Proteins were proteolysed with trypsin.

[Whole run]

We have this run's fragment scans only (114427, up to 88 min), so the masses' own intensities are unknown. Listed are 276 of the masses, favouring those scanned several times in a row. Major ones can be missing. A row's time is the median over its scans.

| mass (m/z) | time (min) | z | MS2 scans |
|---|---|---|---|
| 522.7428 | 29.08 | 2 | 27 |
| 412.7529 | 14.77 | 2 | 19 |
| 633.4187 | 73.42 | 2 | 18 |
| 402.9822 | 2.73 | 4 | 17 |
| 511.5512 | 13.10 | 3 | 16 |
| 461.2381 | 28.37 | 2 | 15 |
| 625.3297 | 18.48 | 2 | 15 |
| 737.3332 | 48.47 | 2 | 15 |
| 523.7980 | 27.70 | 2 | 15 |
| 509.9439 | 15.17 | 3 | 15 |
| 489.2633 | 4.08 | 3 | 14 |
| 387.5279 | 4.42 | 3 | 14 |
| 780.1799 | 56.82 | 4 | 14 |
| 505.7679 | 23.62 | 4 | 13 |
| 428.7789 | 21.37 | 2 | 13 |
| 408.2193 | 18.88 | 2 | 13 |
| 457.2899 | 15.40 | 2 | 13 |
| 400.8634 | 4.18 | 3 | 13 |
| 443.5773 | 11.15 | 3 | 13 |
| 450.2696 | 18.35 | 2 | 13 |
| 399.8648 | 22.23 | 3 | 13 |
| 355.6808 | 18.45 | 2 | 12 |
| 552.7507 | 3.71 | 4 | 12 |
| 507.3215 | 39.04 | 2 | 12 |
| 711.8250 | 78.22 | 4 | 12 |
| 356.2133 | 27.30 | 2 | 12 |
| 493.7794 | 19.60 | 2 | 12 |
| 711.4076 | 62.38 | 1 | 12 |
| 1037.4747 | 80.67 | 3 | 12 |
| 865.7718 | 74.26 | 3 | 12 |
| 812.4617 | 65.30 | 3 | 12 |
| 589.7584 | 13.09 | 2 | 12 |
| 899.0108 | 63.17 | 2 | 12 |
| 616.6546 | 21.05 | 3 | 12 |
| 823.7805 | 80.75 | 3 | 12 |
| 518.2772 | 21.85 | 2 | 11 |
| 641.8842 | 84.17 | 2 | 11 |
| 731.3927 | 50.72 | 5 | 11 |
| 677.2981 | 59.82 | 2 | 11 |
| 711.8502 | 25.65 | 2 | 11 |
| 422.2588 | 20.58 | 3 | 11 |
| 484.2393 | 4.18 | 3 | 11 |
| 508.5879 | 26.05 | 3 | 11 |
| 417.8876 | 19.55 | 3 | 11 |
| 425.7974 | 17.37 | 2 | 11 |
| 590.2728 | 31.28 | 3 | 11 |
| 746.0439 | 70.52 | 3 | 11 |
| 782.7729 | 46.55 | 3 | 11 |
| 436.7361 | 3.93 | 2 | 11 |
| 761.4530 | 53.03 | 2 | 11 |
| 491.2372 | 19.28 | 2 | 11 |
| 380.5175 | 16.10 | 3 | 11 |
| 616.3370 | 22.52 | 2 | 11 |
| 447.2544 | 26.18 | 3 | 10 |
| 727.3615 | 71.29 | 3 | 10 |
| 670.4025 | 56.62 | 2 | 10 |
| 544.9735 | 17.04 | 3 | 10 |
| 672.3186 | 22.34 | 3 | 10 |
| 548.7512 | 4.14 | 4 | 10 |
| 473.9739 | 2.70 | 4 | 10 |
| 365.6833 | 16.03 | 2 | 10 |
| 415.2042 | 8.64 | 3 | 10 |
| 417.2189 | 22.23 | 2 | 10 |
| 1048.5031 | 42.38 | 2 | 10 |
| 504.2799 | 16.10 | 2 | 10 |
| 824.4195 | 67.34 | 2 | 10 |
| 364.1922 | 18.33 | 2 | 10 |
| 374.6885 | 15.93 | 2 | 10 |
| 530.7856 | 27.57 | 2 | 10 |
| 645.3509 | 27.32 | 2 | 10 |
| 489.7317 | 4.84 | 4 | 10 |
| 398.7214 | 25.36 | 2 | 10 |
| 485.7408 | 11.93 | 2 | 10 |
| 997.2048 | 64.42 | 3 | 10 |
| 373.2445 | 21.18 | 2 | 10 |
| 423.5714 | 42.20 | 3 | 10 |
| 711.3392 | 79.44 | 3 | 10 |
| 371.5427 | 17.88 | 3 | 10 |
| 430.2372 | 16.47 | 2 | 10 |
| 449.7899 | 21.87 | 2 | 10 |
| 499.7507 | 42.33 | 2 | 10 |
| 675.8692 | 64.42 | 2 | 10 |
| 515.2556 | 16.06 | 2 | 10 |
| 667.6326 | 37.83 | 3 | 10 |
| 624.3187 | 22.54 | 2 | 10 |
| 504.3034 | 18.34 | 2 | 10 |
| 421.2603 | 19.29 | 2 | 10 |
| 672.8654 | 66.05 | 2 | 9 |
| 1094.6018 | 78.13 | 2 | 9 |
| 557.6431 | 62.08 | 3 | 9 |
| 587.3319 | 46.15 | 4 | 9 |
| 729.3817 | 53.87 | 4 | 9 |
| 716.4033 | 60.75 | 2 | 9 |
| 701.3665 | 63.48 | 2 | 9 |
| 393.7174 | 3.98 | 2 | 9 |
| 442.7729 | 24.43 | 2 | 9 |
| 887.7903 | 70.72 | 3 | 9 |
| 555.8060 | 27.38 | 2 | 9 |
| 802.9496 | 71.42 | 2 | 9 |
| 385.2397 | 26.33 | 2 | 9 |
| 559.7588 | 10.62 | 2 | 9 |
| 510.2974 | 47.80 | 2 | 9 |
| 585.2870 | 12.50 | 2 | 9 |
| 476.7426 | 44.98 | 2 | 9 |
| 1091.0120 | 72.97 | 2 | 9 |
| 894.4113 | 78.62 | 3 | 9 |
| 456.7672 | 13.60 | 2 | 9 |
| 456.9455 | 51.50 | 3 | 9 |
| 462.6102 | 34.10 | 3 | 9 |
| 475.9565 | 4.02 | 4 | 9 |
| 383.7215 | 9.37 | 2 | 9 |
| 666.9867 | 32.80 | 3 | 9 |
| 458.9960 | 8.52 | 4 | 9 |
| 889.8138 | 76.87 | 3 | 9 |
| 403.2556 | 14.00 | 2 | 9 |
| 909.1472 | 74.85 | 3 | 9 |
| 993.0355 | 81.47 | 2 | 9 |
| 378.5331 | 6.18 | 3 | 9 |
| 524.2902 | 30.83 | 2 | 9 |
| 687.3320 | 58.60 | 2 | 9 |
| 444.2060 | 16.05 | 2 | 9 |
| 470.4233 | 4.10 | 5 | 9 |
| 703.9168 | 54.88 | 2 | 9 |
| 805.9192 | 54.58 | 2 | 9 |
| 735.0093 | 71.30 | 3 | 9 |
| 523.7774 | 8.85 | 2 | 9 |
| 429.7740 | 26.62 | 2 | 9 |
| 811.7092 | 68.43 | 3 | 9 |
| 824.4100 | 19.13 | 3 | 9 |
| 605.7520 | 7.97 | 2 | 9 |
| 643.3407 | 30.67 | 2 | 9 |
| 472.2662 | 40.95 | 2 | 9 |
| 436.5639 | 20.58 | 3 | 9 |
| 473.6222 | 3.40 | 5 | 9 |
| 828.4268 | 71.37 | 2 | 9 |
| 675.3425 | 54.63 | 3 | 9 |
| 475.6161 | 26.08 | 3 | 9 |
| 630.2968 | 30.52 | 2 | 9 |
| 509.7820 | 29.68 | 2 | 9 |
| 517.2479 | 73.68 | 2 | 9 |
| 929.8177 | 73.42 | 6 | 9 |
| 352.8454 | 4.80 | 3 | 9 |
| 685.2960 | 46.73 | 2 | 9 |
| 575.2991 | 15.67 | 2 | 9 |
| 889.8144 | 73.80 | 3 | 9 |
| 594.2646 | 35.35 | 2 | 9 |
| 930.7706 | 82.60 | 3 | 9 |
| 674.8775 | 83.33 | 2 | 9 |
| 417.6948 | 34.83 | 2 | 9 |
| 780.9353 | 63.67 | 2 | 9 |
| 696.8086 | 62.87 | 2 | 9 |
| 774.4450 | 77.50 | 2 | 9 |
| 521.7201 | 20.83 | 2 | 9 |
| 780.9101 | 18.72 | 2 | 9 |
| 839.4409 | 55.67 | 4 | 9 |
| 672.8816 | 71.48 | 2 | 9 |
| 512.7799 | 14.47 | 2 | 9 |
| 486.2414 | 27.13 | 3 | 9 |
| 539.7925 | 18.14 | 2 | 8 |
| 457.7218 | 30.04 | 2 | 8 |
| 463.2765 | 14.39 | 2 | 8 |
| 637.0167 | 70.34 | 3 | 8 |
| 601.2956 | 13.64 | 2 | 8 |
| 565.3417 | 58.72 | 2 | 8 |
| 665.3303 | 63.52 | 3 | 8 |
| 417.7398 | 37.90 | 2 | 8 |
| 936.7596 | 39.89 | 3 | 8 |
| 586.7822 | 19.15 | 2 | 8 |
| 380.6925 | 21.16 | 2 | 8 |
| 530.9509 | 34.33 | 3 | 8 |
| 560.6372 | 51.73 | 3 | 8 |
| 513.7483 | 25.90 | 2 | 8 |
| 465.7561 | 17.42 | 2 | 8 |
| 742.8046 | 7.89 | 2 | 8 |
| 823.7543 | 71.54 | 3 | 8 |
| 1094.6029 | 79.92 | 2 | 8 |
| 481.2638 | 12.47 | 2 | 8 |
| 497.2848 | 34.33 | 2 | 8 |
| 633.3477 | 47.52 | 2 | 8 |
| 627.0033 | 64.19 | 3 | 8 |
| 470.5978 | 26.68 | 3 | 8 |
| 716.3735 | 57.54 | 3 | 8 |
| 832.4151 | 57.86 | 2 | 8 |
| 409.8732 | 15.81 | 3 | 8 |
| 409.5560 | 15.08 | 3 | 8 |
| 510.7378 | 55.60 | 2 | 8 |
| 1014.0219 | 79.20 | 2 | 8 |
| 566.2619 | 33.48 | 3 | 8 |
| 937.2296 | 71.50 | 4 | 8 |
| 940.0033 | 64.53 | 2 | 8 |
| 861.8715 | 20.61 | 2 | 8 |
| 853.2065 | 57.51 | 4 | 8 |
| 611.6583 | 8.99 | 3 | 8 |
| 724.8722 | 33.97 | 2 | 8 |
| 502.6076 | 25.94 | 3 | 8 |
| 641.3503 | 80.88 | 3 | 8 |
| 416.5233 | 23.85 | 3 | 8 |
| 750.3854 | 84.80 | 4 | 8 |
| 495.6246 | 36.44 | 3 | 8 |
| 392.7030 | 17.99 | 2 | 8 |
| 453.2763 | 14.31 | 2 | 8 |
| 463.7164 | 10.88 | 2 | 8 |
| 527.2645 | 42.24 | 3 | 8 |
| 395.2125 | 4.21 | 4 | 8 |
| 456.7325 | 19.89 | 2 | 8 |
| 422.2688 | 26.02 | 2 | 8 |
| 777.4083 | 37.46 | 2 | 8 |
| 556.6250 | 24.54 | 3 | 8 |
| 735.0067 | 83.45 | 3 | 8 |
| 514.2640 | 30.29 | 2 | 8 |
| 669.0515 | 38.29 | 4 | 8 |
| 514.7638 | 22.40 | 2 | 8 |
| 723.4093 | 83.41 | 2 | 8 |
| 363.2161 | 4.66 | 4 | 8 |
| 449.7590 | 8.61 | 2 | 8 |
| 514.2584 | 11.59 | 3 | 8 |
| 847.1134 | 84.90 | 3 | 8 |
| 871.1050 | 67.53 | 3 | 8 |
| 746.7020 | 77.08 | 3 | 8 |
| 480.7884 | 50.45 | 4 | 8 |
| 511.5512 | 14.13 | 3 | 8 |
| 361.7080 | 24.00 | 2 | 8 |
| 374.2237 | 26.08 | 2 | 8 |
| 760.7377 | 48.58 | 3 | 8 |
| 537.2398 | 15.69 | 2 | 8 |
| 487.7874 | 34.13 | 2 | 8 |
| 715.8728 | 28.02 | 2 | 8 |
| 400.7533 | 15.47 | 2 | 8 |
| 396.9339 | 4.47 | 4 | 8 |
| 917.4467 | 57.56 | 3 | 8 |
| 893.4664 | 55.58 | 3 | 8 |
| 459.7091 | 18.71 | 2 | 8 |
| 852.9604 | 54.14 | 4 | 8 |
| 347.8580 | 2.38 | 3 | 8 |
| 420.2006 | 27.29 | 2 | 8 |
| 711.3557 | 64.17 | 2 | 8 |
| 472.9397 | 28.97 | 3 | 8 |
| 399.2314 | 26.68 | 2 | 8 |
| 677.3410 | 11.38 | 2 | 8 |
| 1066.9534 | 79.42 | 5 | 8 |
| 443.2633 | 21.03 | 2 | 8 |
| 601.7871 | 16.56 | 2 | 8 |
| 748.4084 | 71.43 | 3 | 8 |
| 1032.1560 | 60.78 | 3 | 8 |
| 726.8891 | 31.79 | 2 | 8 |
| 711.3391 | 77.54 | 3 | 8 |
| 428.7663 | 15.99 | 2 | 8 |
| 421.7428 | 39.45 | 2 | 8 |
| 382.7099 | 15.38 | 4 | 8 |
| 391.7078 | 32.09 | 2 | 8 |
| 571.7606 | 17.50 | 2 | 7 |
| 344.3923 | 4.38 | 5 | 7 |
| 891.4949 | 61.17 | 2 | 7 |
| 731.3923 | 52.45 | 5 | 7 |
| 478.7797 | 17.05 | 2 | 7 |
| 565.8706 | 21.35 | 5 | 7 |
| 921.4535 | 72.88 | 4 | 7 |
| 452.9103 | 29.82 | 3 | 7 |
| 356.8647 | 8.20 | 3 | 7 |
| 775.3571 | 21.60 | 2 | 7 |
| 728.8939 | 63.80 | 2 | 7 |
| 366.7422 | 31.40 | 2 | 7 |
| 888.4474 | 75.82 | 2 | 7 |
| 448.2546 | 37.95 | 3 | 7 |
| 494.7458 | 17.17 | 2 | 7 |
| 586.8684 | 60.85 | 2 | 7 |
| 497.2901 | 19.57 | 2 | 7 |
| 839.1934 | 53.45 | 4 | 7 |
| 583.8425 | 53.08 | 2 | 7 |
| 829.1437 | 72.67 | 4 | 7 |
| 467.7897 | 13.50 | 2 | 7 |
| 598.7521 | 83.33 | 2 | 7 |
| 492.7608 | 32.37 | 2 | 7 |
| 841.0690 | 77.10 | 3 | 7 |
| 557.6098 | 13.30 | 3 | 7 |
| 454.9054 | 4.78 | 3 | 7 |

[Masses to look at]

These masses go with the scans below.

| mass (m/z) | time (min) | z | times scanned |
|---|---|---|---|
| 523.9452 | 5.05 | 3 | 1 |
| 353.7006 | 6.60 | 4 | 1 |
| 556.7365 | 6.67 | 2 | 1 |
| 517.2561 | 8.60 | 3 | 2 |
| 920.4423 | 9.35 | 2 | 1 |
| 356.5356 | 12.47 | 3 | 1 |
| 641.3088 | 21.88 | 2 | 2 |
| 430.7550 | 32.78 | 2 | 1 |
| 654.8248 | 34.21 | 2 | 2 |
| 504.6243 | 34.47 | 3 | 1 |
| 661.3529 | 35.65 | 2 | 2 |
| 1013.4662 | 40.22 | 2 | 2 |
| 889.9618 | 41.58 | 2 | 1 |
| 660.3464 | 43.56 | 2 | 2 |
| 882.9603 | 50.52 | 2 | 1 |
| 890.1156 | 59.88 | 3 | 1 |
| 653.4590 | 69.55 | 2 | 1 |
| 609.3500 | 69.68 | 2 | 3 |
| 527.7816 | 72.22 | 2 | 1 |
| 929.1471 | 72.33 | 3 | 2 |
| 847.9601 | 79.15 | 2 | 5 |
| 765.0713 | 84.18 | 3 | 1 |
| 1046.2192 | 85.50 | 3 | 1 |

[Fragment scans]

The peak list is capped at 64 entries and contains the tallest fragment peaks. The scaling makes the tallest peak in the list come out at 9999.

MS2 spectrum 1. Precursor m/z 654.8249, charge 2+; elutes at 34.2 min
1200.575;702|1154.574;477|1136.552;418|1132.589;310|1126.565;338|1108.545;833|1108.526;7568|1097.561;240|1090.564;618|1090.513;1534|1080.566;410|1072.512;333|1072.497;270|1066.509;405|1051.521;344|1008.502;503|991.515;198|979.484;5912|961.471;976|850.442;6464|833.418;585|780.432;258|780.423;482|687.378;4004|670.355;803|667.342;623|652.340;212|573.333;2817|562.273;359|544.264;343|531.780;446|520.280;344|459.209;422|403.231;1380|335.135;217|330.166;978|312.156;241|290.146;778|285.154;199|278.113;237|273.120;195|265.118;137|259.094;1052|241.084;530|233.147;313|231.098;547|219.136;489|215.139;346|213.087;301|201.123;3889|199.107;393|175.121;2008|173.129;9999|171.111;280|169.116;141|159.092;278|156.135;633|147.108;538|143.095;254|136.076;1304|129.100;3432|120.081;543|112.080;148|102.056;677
Best hit: SLEEYNGLLDR (prob. 99%)
Peak assignments:
- 175.12: y1
- 290.15: y2
- 403.23: y3
- 573.33: y5
- 687.38: y6
- 850.44: y7
- 979.48: y8
- 1108.53: y9
- 201.12: b2
- 330.17: b3
- 459.21: b4
- 273.12: y2-NH3
- 670.36: y6-NH3
- 833.42: y7-NH3
- 961.47: y8-H2O
- 1090.51: y9-H2O
- 312.16: b3-H2O
- 173.13: a2
- 171.11: internal-GL
- 231.10: internal-EE-CO
- 241.08: internal-EE-H2O
- 259.09: internal-EE
- 278.11: internal-YN
- 285.15: internal-NGL
- 335.14: internal-YNG
- 102.06: imm. E
- 136.08: imm. Y

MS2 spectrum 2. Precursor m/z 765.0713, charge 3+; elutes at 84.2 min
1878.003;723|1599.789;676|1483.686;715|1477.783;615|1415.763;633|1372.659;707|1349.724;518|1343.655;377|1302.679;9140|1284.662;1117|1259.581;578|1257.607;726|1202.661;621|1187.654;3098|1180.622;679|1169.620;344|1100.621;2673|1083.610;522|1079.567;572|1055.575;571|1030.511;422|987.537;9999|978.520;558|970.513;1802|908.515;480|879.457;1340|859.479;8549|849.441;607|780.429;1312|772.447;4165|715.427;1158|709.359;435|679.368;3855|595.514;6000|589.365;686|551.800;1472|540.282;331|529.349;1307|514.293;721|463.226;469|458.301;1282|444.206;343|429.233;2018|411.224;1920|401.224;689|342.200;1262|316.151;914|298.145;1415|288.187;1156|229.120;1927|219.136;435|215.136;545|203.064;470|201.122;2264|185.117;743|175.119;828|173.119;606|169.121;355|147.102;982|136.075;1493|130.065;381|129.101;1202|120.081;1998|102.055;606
Best hit: VEANGPFVQFFFKPEFLFK as its M+2 isotope (prob. 85%) or VEAN(deam)GPFVQFFFKPEFLFK as its M+1 isotope (prob. 5%)
The extra dalton could be deamidation or an isotope peak.
Peak assignments under the best match:
- 780.43: y6
- 908.52: y7
- 1055.58: y8
- 1202.66: y9
- 1349.72: y10
- 1477.78: y11
- 1878.00: y15
- 229.12: b2
- 129.10: y1-H2O
- 201.12: a2
- 102.06: imm. E
- 120.08: imm. F

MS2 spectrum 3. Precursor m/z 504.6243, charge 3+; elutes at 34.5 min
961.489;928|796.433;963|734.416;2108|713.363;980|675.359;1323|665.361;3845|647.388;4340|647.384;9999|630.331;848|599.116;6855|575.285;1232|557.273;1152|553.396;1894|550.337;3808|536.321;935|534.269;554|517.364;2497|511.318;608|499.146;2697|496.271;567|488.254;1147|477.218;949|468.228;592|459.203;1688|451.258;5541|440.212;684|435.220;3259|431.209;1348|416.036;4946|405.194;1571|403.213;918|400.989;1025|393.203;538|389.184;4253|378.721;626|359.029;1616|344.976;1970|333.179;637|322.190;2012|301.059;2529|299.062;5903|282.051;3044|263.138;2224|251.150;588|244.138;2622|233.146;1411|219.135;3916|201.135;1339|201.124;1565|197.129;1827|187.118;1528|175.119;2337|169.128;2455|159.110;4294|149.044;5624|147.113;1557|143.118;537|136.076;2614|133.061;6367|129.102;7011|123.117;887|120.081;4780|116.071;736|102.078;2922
Best hit: IAHLTEISPVIYR (prob. 99%)
Peak assignments:
- 175.12: y1
- 451.26: y3
- 550.34: y4
- 647.39: y5
- 734.42: y6
- 322.19: b3
- 536.32: b5
- 665.36: b6
- 333.18: b6++
- 136.08: imm. Y

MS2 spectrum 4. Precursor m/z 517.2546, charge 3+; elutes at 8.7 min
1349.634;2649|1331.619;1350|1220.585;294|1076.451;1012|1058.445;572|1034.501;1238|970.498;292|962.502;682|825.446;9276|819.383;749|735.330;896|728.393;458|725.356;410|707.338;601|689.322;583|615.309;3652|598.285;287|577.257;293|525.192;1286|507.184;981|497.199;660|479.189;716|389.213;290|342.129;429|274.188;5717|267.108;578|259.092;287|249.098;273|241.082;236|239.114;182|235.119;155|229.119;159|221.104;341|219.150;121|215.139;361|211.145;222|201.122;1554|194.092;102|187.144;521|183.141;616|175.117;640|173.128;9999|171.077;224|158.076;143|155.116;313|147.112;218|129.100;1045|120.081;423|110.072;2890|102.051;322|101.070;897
Best hit: TVEEEHPIPEDVR (prob. 99%)
Peak assignments:
- 175.12: y1
- 274.19: y2
- 389.21: y3
- 615.31: y5
- 728.39: y6
- 825.45: y7
- 962.50: y8
- 1220.59: y10
- 1349.63: y11
- 201.12: b2
- 598.29: y5-NH3
- 1331.62: y11-H2O
- 173.13: a2
- 211.15: internal-PI
- 229.12: internal-VE
- 235.12: internal-HP
- 239.11: internal-EH-CO
- 241.08: internal-EE-H2O
- 249.10: internal-EH-H2O
- 259.09: internal-EE
- 267.11: internal-EH
- 342.13: internal-PED
- 525.19: internal-EEEH
- 110.07: imm. H

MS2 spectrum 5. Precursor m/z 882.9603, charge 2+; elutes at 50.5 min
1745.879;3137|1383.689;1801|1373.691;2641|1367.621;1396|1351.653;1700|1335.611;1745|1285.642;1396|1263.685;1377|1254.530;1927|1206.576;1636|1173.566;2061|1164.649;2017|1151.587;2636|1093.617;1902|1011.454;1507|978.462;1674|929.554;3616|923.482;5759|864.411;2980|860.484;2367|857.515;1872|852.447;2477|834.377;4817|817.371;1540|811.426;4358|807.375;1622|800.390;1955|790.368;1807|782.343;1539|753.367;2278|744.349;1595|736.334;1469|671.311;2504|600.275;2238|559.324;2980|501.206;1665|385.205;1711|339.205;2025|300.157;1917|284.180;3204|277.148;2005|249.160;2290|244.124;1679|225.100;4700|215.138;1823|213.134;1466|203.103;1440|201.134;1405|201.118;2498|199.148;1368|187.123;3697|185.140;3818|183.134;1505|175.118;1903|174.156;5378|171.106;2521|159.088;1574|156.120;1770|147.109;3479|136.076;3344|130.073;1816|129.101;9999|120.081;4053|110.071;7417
Best hit: HSEFVAYPIQLMVTK as its M+2 isotope (prob. 55%)
Peak assignments:
- 929.55: y8
- 225.10: b2
- 501.21: b4
- 600.28: b5
- 671.31: b6
- 834.38: b7
- 1285.64: b11
- 129.10: y1-H2O
- 800.39: b14-NH3++
- 110.07: imm. H
- 120.08: imm. F
- 136.08: imm. Y

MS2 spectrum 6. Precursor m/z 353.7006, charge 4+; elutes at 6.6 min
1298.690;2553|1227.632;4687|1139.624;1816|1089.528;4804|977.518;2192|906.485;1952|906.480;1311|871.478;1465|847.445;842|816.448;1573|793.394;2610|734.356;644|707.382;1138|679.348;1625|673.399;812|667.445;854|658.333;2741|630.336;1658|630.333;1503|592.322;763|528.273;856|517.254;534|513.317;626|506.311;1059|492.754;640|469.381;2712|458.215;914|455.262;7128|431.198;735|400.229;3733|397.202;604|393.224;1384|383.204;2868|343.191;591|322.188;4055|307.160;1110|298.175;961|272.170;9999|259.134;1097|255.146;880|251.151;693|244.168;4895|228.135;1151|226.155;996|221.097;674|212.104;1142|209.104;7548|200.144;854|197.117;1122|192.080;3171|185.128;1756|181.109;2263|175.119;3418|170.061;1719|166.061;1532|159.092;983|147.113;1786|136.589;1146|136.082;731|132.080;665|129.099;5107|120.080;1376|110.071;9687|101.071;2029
Best hit: IAHLALNSHPNPK (prob. 99%)
Peak assignments:
- 147.11: y1
- 244.17: y2
- 455.26: y4
- 228.14: y4++
- 592.32: y5
- 679.35: y6
- 793.39: y7
- 397.20: y7++
- 906.48: y8
- 977.52: y9
- 1298.69: y12
- 185.13: b2
- 322.19: b3
- 506.31: b5
- 226.16: y2-H2O
- 393.22: internal-AHLA
- 110.07: imm. H

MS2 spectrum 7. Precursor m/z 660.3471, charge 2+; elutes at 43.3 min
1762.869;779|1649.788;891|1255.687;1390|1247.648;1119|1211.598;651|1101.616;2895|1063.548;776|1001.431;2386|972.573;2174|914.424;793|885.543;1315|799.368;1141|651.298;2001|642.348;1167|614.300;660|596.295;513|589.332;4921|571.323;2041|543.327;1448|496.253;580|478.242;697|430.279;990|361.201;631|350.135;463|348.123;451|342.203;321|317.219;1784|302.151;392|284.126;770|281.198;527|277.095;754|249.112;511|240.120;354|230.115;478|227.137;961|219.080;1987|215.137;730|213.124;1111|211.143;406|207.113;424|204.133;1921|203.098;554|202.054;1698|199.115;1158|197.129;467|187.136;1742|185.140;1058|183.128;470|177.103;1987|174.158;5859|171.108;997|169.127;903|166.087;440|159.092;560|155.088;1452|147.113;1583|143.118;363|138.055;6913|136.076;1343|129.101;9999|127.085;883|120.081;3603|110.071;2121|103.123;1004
Best hit: AM(ox)ESGAVDLILGK (prob. 99%)
Peak assignments:
- 147.11: y1
- 204.13: y2
- 317.22: y3
- 885.54: y9
- 972.57: y10
- 1101.62: y11
- 219.08: b2
- 348.12: b3
- 129.10: y1-H2O
- 284.13: b3-CH4SO

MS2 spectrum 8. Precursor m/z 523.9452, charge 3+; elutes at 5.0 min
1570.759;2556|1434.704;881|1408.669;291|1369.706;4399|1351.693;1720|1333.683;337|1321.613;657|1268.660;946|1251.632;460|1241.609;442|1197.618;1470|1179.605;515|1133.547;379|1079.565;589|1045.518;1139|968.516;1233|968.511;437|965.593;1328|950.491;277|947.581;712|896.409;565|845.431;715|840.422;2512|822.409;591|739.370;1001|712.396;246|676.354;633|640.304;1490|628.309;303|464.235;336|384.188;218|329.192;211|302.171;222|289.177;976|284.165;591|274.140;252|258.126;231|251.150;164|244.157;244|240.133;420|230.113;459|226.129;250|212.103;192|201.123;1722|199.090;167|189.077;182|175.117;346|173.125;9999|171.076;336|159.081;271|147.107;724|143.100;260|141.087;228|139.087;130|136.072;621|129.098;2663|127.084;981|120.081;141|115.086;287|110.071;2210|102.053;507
Best hit: SITATQKTVDGPSHK (prob. 50%) or SLTATQKTVDGPSHK (prob. 50%)
The I/L forms fit the peaks equally well.
Peak assignments under the best match:
- 640.30: y6
- 739.37: y7
- 840.42: y8
- 968.52: y9
- 1197.62: y11
- 1268.66: y12
- 1369.71: y13
- 201.12: b2
- 302.17: b3
- 822.41: y8-H2O
- 1179.61: y11-H2O
- 1251.63: y12-NH3
- 1351.69: y13-H2O
- 676.35: y13-H2O++
- 712.40: b7-H2O
- 212.10: internal-TQ-H2O
- 230.11: internal-TQ
- 274.14: internal-TAT
- 110.07: imm. H

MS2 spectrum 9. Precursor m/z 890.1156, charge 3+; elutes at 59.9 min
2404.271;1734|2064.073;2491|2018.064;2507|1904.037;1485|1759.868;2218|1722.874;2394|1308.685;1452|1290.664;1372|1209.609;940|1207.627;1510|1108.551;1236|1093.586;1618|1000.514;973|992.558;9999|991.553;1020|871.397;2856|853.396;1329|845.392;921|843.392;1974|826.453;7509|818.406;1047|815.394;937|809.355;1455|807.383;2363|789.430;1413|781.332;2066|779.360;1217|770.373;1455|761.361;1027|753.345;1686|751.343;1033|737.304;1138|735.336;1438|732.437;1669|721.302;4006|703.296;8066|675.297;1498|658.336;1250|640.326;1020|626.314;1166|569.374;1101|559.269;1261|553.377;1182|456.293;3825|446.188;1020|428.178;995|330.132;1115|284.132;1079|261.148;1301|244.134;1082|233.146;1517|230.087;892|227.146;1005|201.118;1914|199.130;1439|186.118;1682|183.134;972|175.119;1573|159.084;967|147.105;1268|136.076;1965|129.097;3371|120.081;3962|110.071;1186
Best hit: TGTADIVVAGGAESMTNTPYYLPALR (prob. 90%)
Peak assignments:
- 175.12: y1
- 456.29: y4
- 569.37: y5
- 732.44: y6
- 992.56: y8
- 1093.59: y9
- 1207.63: y10
- 1308.69: y11
- 446.19: b5
- 559.27: b6
- 658.34: b7
- 1290.66: y11-H2O
- 428.18: b5-H2O
- 640.33: b7-H2O
- 136.08: imm. Y

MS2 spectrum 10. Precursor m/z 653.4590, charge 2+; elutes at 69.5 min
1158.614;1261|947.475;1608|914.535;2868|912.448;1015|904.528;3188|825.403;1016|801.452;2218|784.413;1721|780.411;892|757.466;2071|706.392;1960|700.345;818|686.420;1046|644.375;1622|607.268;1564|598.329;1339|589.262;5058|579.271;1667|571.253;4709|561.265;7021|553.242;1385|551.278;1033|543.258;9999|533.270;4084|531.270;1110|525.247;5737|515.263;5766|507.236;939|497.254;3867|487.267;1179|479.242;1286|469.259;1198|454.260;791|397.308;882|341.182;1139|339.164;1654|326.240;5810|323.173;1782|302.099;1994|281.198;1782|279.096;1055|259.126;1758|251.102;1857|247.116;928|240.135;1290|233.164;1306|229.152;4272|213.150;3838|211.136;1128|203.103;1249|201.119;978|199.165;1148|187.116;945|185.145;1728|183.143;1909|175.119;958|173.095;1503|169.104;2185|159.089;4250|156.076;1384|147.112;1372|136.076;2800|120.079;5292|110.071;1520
Best hit: no confident match

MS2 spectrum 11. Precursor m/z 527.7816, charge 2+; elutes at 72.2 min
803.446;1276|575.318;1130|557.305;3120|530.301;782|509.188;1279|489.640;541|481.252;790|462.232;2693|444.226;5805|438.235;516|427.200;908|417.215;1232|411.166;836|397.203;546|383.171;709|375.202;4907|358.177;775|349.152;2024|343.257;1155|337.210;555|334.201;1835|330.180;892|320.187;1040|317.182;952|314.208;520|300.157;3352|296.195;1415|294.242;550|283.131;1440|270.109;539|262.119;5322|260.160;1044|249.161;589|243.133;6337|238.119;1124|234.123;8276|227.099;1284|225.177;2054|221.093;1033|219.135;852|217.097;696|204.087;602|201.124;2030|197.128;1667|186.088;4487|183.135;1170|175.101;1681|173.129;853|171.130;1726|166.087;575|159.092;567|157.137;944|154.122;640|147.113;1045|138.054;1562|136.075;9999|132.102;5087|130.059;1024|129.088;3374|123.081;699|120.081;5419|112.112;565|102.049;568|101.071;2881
Best hit: NFLSLYGQL (prob. 99%)
Peak assignments:
- 132.10: y1
- 260.16: y2
- 317.18: y3
- 262.12: b2
- 375.20: b3
- 462.23: b4
- 575.32: b5
- 243.13: y2-NH3
- 300.16: y3-NH3
- 358.18: b3-NH3
- 444.23: b4-H2O
- 557.31: b5-H2O
- 234.12: a2
- 173.13: internal-LS-CO
- 186.09: internal-GQ
- 201.12: internal-LS
- 221.09: internal-YG
- 296.20: internal-LSL-H2O
- 314.21: internal-LSL
- 349.15: internal-YGQ
- 101.07: imm. Q
- 120.08: imm. F
- 136.08: imm. Y

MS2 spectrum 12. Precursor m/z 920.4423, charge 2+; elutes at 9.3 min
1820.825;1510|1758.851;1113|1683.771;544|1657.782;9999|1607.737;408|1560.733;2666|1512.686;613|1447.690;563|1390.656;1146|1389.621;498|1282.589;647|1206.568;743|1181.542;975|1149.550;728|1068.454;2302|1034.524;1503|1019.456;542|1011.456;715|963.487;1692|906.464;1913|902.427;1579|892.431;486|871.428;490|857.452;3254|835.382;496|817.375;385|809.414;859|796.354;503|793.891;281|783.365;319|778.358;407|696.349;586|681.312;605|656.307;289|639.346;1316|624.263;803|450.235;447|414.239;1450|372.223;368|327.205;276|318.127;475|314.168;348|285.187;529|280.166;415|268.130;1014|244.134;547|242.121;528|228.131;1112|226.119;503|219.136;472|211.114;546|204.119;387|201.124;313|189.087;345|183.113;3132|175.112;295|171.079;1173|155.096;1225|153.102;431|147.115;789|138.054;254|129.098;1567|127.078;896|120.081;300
Best hit: VQVTETIGSQDSSSASSR as its M+1 isotope (prob. 90%)
Peak assignments:
- 681.31: y7
- 796.35: y8
- 1068.45: y11
- 1181.54: y12
- 1282.59: y13
- 1512.69: y15
- 228.13: b2
- 327.21: b3
- 1560.73: b16-NH3

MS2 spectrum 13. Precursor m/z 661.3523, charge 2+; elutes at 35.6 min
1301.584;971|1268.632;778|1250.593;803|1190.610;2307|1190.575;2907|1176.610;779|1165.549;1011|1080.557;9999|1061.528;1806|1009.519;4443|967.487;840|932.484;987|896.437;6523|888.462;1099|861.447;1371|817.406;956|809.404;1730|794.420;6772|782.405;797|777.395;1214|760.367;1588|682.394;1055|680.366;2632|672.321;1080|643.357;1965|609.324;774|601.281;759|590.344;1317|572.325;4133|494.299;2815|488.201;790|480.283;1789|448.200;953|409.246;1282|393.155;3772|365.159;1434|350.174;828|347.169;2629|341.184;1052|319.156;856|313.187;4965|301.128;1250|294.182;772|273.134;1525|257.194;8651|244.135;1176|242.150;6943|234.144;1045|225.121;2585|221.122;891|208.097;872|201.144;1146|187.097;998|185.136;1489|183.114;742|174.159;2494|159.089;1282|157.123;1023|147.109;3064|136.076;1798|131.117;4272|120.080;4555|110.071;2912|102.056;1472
Best hit: IQALSEAEAYVK (prob. 99%)
Peak assignments:
- 409.25: y3
- 480.28: y4
- 609.32: y5
- 680.37: y6
- 809.40: y7
- 896.44: y8
- 1009.52: y9
- 1080.56: y10
- 242.15: b2
- 313.19: b3
- 1190.61: y11-H2O
- 225.12: b2-NH3
- 102.06: imm. E
- 136.08: imm. Y

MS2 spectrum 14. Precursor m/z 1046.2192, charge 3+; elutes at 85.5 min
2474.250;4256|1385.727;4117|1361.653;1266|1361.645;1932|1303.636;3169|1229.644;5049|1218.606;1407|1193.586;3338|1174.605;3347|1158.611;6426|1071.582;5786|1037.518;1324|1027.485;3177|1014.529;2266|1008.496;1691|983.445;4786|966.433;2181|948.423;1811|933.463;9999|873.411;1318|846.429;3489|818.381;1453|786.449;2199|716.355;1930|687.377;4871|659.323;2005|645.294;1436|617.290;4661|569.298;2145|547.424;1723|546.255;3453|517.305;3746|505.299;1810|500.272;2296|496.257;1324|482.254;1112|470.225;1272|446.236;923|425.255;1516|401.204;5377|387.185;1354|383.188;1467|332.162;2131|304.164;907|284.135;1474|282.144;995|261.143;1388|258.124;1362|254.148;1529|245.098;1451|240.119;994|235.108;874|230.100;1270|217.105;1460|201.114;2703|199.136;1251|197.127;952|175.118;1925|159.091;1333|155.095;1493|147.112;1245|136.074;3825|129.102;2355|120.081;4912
Best hit: TYTFEQNVPIPAYLIGVASGDLVSASIGPR as its M+1 isotope (prob. 90%)
Peak assignments:
- 175.12: y1
- 687.38: y7
- 786.45: y8
- 1071.58: y11
- 1158.61: y12
- 1229.64: y13
- 1385.73: y15
- 983.45: b8
- 1193.59: b10
- 1361.65: b12
- 425.26: y4-NH3
- 966.43: b8-NH3
- 332.16: internal-PAY
- 120.08: imm. F
- 136.07: imm. Y

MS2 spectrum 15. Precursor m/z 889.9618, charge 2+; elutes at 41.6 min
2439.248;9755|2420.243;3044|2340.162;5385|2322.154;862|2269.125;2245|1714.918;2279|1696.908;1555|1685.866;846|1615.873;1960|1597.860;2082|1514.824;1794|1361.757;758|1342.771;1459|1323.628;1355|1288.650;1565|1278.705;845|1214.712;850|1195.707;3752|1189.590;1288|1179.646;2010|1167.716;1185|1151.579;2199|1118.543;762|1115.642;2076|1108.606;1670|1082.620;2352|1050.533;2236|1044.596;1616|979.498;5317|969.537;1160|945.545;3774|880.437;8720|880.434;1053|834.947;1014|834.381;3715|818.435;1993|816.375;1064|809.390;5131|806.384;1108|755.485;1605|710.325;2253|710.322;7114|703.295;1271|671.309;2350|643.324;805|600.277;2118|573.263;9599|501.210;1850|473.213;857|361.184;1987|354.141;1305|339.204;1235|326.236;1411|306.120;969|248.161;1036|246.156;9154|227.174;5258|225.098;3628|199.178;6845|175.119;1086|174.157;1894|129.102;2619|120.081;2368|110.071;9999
Best hit: HSEFVAYPIQLM(ox)VTK (prob. 99%)
Peak assignments:
- 248.16: y2
- 945.55: y8
- 1108.61: y9
- 1179.65: y10
- 1278.71: y11
- 225.10: b2
- 354.14: b3
- 501.21: b4
- 600.28: b5
- 671.31: b6
- 834.38: b7
- 129.10: y1-H2O
- 1115.64: y10-CH4SO
- 1214.71: y11-CH4SO
- 816.38: b7-H2O
- 473.21: a4
- 643.32: a6
- 806.38: a7
- 339.20: internal-PIQ
- 110.07: imm. H
- 120.08: imm. F

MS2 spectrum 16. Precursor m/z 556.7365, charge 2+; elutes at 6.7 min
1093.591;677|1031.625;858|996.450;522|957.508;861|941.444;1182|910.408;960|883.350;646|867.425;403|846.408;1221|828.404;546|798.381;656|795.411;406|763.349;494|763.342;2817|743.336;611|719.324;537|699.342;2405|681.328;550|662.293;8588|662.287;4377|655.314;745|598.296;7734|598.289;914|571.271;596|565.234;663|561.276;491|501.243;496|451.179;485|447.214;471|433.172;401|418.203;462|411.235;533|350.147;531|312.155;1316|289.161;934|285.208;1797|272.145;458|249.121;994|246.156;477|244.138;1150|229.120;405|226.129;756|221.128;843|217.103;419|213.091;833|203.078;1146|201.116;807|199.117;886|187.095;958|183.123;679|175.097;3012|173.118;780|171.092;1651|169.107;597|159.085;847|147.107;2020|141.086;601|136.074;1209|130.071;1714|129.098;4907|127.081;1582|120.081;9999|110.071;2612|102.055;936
Best hit: DSFTPM(ox)ENR (prob. 99%)
Peak assignments:
- 289.16: y2
- 418.20: y3
- 565.23: y4
- 662.29: y5
- 763.34: y6
- 910.41: y7
- 451.18: b4
- 501.24: y4-CH4SO
- 598.30: y5-CH4SO
- 699.34: y6-CH4SO
- 846.41: y7-CH4SO
- 433.17: b4-H2O
- 102.06: imm. E
- 120.08: imm. F

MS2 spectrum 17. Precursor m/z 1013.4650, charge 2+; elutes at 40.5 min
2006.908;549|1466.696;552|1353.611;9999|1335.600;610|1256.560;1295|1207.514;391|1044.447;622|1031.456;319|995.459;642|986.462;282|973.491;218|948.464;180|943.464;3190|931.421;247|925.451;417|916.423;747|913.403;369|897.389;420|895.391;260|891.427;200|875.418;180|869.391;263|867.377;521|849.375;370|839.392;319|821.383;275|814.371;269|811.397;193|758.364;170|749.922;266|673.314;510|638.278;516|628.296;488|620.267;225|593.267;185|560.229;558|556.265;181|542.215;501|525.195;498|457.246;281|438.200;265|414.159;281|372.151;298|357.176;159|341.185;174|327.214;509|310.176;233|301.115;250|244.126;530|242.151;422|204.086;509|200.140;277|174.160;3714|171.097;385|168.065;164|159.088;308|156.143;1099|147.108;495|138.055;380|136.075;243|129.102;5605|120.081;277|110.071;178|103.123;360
Best hit: TSAGNELPPQDSEGWFYK (prob. 90%)
Peak assignments:
- 310.18: y2
- 457.25: y3
- 916.42: y7
- 1031.46: y8
- 1256.56: y10
- 1353.61: y11
- 1466.70: y12
- 560.23: b6
- 673.31: b7
- 129.10: y1-H2O
- 620.27: y10-NH3++
- 1335.60: y11-H2O
- 414.16: b5-NH3
- 542.22: b6-H2O
- 301.12: internal-GNE
- 357.18: internal-NEL
- 372.15: internal-AGNE
- 438.20: internal-PPQD
- 120.08: imm. F
- 136.08: imm. Y

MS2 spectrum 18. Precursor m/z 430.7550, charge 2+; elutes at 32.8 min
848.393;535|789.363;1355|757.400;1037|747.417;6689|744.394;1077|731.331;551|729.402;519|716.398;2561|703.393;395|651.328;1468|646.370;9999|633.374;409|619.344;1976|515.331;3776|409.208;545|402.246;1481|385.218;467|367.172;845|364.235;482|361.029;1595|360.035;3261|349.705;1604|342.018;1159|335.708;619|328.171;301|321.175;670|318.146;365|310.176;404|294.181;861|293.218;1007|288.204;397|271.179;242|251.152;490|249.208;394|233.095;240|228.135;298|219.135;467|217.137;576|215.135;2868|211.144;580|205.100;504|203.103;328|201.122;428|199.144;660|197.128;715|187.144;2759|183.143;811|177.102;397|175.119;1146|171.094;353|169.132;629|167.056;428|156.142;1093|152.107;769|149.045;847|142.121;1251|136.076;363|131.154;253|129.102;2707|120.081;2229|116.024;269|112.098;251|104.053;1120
Best hit: LTMLNIR (prob. 98%)
Peak assignments:
- 175.12: y1
- 288.20: y2
- 402.25: y3
- 515.33: y4
- 646.37: y5
- 747.42: y6
- 271.18: y2-NH3
- 385.22: y3-NH3
- 729.40: y6-H2O
- 197.13: b2-H2O
- 328.17: b3-H2O
- 187.14: a2
- 205.10: internal-TM-CO
- 228.14: internal-LN
- 233.10: internal-TM
- 104.05: imm. M

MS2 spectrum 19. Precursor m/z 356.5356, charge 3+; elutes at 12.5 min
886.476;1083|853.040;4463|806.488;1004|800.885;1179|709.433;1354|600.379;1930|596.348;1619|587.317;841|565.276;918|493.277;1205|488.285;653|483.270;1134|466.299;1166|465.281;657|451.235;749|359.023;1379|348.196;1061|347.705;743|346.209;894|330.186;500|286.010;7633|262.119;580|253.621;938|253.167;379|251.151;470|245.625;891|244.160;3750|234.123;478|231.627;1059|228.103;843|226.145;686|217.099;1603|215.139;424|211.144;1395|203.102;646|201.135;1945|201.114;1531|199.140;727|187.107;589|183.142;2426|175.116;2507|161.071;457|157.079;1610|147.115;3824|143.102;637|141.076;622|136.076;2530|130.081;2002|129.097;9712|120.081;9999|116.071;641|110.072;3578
Best hit: FNPLLHAGAK (prob. 90%)
Peak assignments:
- 147.12: y1
- 346.21: y4
- 483.27: y5
- 596.35: y6
- 709.43: y7
- 806.49: y8
- 262.12: b2
- 234.12: a2
- 110.07: imm. H
- 120.08: imm. F

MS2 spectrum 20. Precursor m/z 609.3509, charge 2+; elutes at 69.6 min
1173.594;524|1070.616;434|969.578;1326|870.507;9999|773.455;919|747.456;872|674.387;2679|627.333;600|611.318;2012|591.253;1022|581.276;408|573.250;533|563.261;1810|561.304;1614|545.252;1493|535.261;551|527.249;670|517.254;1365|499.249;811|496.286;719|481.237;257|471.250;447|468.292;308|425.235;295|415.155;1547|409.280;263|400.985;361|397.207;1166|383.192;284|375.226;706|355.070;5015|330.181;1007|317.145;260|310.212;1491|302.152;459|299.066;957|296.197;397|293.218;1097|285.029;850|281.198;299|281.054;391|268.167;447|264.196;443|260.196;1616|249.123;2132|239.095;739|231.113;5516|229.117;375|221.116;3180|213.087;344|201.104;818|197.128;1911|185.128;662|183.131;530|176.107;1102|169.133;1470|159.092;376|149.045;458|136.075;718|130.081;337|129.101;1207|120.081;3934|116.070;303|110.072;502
Best hit: FTVPVLWDLK (prob. 99%)
Peak assignments:
- 260.20: y2
- 375.23: y3
- 561.30: y4
- 674.39: y5
- 773.46: y6
- 870.51: y7
- 969.58: y8
- 1070.62: y9
- 249.12: b2
- 129.10: y1-H2O
- 231.11: b2-H2O
- 330.18: b3-H2O
- 169.13: internal-VP-CO
- 197.13: internal-VP
- 229.12: internal-DL
- 296.20: internal-VPV
- 310.21: internal-PVL
- 409.28: internal-VPVL
- 611.32: internal-PVLWD
- 120.08: imm. F
- 159.09: imm. W

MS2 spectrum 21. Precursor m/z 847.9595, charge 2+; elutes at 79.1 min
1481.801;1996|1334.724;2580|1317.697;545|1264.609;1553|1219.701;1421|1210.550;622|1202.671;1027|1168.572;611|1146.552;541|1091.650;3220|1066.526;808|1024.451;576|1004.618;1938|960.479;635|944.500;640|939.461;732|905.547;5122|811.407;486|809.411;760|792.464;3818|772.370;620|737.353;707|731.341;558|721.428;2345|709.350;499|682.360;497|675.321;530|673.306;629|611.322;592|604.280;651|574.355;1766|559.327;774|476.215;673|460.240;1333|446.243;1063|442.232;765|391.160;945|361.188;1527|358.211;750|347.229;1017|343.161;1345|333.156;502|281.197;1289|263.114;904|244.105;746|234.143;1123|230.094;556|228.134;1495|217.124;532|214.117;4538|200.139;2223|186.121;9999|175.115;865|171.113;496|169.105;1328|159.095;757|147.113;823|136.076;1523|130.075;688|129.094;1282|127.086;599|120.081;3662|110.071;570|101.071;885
Best hit: NVFDQSVLAFNLLSK (prob. 99%)
Peak assignments:
- 147.11: y1
- 234.14: y2
- 347.23: y3
- 574.36: y5
- 721.43: y6
- 792.46: y7
- 905.55: y8
- 1004.62: y9
- 1091.65: y10
- 1219.70: y11
- 1334.72: y12
- 1481.80: y13
- 214.12: b2
- 361.19: b3
- 476.22: b4
- 604.28: b5
- 1202.67: y11-NH3
- 1317.70: y12-NH3
- 772.37: b7-H2O
- 186.12: a2
- 200.14: internal-NL-CO
- 228.13: internal-NL
- 333.16: internal-AFN
- 391.16: internal-FDQ
- 446.24: internal-LAFN
- 101.07: imm. Q
- 120.08: imm. F

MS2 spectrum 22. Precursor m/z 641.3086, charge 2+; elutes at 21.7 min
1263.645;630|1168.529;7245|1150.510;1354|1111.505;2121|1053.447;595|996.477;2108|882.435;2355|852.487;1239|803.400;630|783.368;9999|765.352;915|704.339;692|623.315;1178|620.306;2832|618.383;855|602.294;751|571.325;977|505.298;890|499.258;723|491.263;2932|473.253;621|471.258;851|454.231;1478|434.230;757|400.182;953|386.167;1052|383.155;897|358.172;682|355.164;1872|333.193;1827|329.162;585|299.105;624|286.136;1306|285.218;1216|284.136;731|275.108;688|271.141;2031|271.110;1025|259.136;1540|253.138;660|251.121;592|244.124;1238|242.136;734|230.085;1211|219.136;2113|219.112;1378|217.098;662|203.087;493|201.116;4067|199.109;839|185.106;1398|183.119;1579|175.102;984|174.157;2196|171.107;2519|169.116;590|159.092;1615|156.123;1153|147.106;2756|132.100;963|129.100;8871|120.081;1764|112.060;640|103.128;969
Best hit: IGDNVYEGTWK (prob. 99%)
Peak assignments:
- 333.19: y2
- 491.26: y4
- 620.31: y5
- 783.37: y6
- 882.44: y7
- 996.48: y8
- 1111.51: y9
- 1168.53: y10
- 286.14: b3
- 400.18: b4
- 473.25: y4-H2O
- 602.29: y5-H2O
- 765.35: y6-H2O
- 1150.51: y10-H2O
- 383.16: b4-NH3
- 386.17: internal-GDNV
- 159.09: imm. W

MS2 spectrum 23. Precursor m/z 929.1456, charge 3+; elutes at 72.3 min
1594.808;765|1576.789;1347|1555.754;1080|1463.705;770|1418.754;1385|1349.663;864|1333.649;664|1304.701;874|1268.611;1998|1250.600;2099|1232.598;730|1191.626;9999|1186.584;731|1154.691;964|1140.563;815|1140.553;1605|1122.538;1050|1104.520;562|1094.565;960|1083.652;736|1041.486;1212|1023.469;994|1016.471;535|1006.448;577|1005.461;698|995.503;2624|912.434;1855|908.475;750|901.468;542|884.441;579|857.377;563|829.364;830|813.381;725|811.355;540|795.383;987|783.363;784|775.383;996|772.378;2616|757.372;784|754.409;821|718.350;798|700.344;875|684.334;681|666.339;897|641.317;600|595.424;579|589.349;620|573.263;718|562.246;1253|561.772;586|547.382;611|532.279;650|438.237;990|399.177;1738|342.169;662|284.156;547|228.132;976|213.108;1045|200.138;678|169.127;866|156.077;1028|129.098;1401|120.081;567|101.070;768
Best hit: QQAKPEEETVQVNLPVSLEDLFSGK (prob. 99%)
Peak assignments:
- 438.24: y4
- 666.34: y6
- 795.38: y7
- 908.48: y8
- 995.50: y9
- 1094.57: y10
- 1191.63: y11
- 1304.70: y12
- 1418.75: y13
- 1041.49: b9
- 1140.55: b10
- 1268.61: b11
- 684.33: b12++
- 1594.81: b14
- 1023.47: b9-H2O
- 1122.54: b10-H2O
- 561.77: b10-H2O++
- 1250.60: b11-H2O
- 1349.66: b12-H2O
- 1463.71: b13-H2O
- 1576.79: b14-H2O
- 101.07: a1
- 200.14: internal-AK
- 228.13: internal-VQ
- 641.32: internal-PVSLED
- 120.08: imm. F

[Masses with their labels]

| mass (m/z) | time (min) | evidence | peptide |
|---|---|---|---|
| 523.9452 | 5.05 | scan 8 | SITATQKTVDGPSHK (I or L uncertain) |
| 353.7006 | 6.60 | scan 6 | IAHLALNSHPNPK |
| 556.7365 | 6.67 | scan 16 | DSFTPM(ox)ENR |
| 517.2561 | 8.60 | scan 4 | TVEEEHPIPEDVR |
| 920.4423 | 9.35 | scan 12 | VQVTETIGSQDSSSASSR as its M+1 isotope |
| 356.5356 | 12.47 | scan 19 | FNPLLHAGAK |
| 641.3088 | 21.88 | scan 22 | IGDNVYEGTWK |
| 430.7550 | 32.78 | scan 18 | LTMLNIR |
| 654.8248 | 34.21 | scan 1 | SLEEYNGLLDR |
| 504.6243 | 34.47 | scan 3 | IAHLTEISPVIYR |
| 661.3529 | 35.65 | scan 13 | IQALSEAEAYVK |
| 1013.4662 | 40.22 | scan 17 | TSAGNELPPQDSEGWFYK |
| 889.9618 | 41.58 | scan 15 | HSEFVAYPIQLM(ox)VTK |
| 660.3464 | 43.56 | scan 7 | AM(ox)ESGAVDLILGK |
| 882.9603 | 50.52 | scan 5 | HSEFVAYPIQLMVTK as its M+2 isotope (uncertain) |
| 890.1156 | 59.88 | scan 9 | TGTADIVVAGGAESMTNTPYYLPALR |
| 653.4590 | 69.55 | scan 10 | unknown |
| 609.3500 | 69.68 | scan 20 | FTVPVLWDLK |
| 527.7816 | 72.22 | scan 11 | NFLSLYGQL |
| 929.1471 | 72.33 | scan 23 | QQAKPEEETVQVNLPVSLEDLFSGK |
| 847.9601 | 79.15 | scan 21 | NVFDQSVLAFNLLSK |
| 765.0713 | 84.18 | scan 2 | VEANGPFVQFFFKPEFLFK as its M+2 isotope |
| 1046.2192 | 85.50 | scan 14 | TYTFEQNVPIPAYLIGVASGDLVSASIGPR as its M+1 isotope |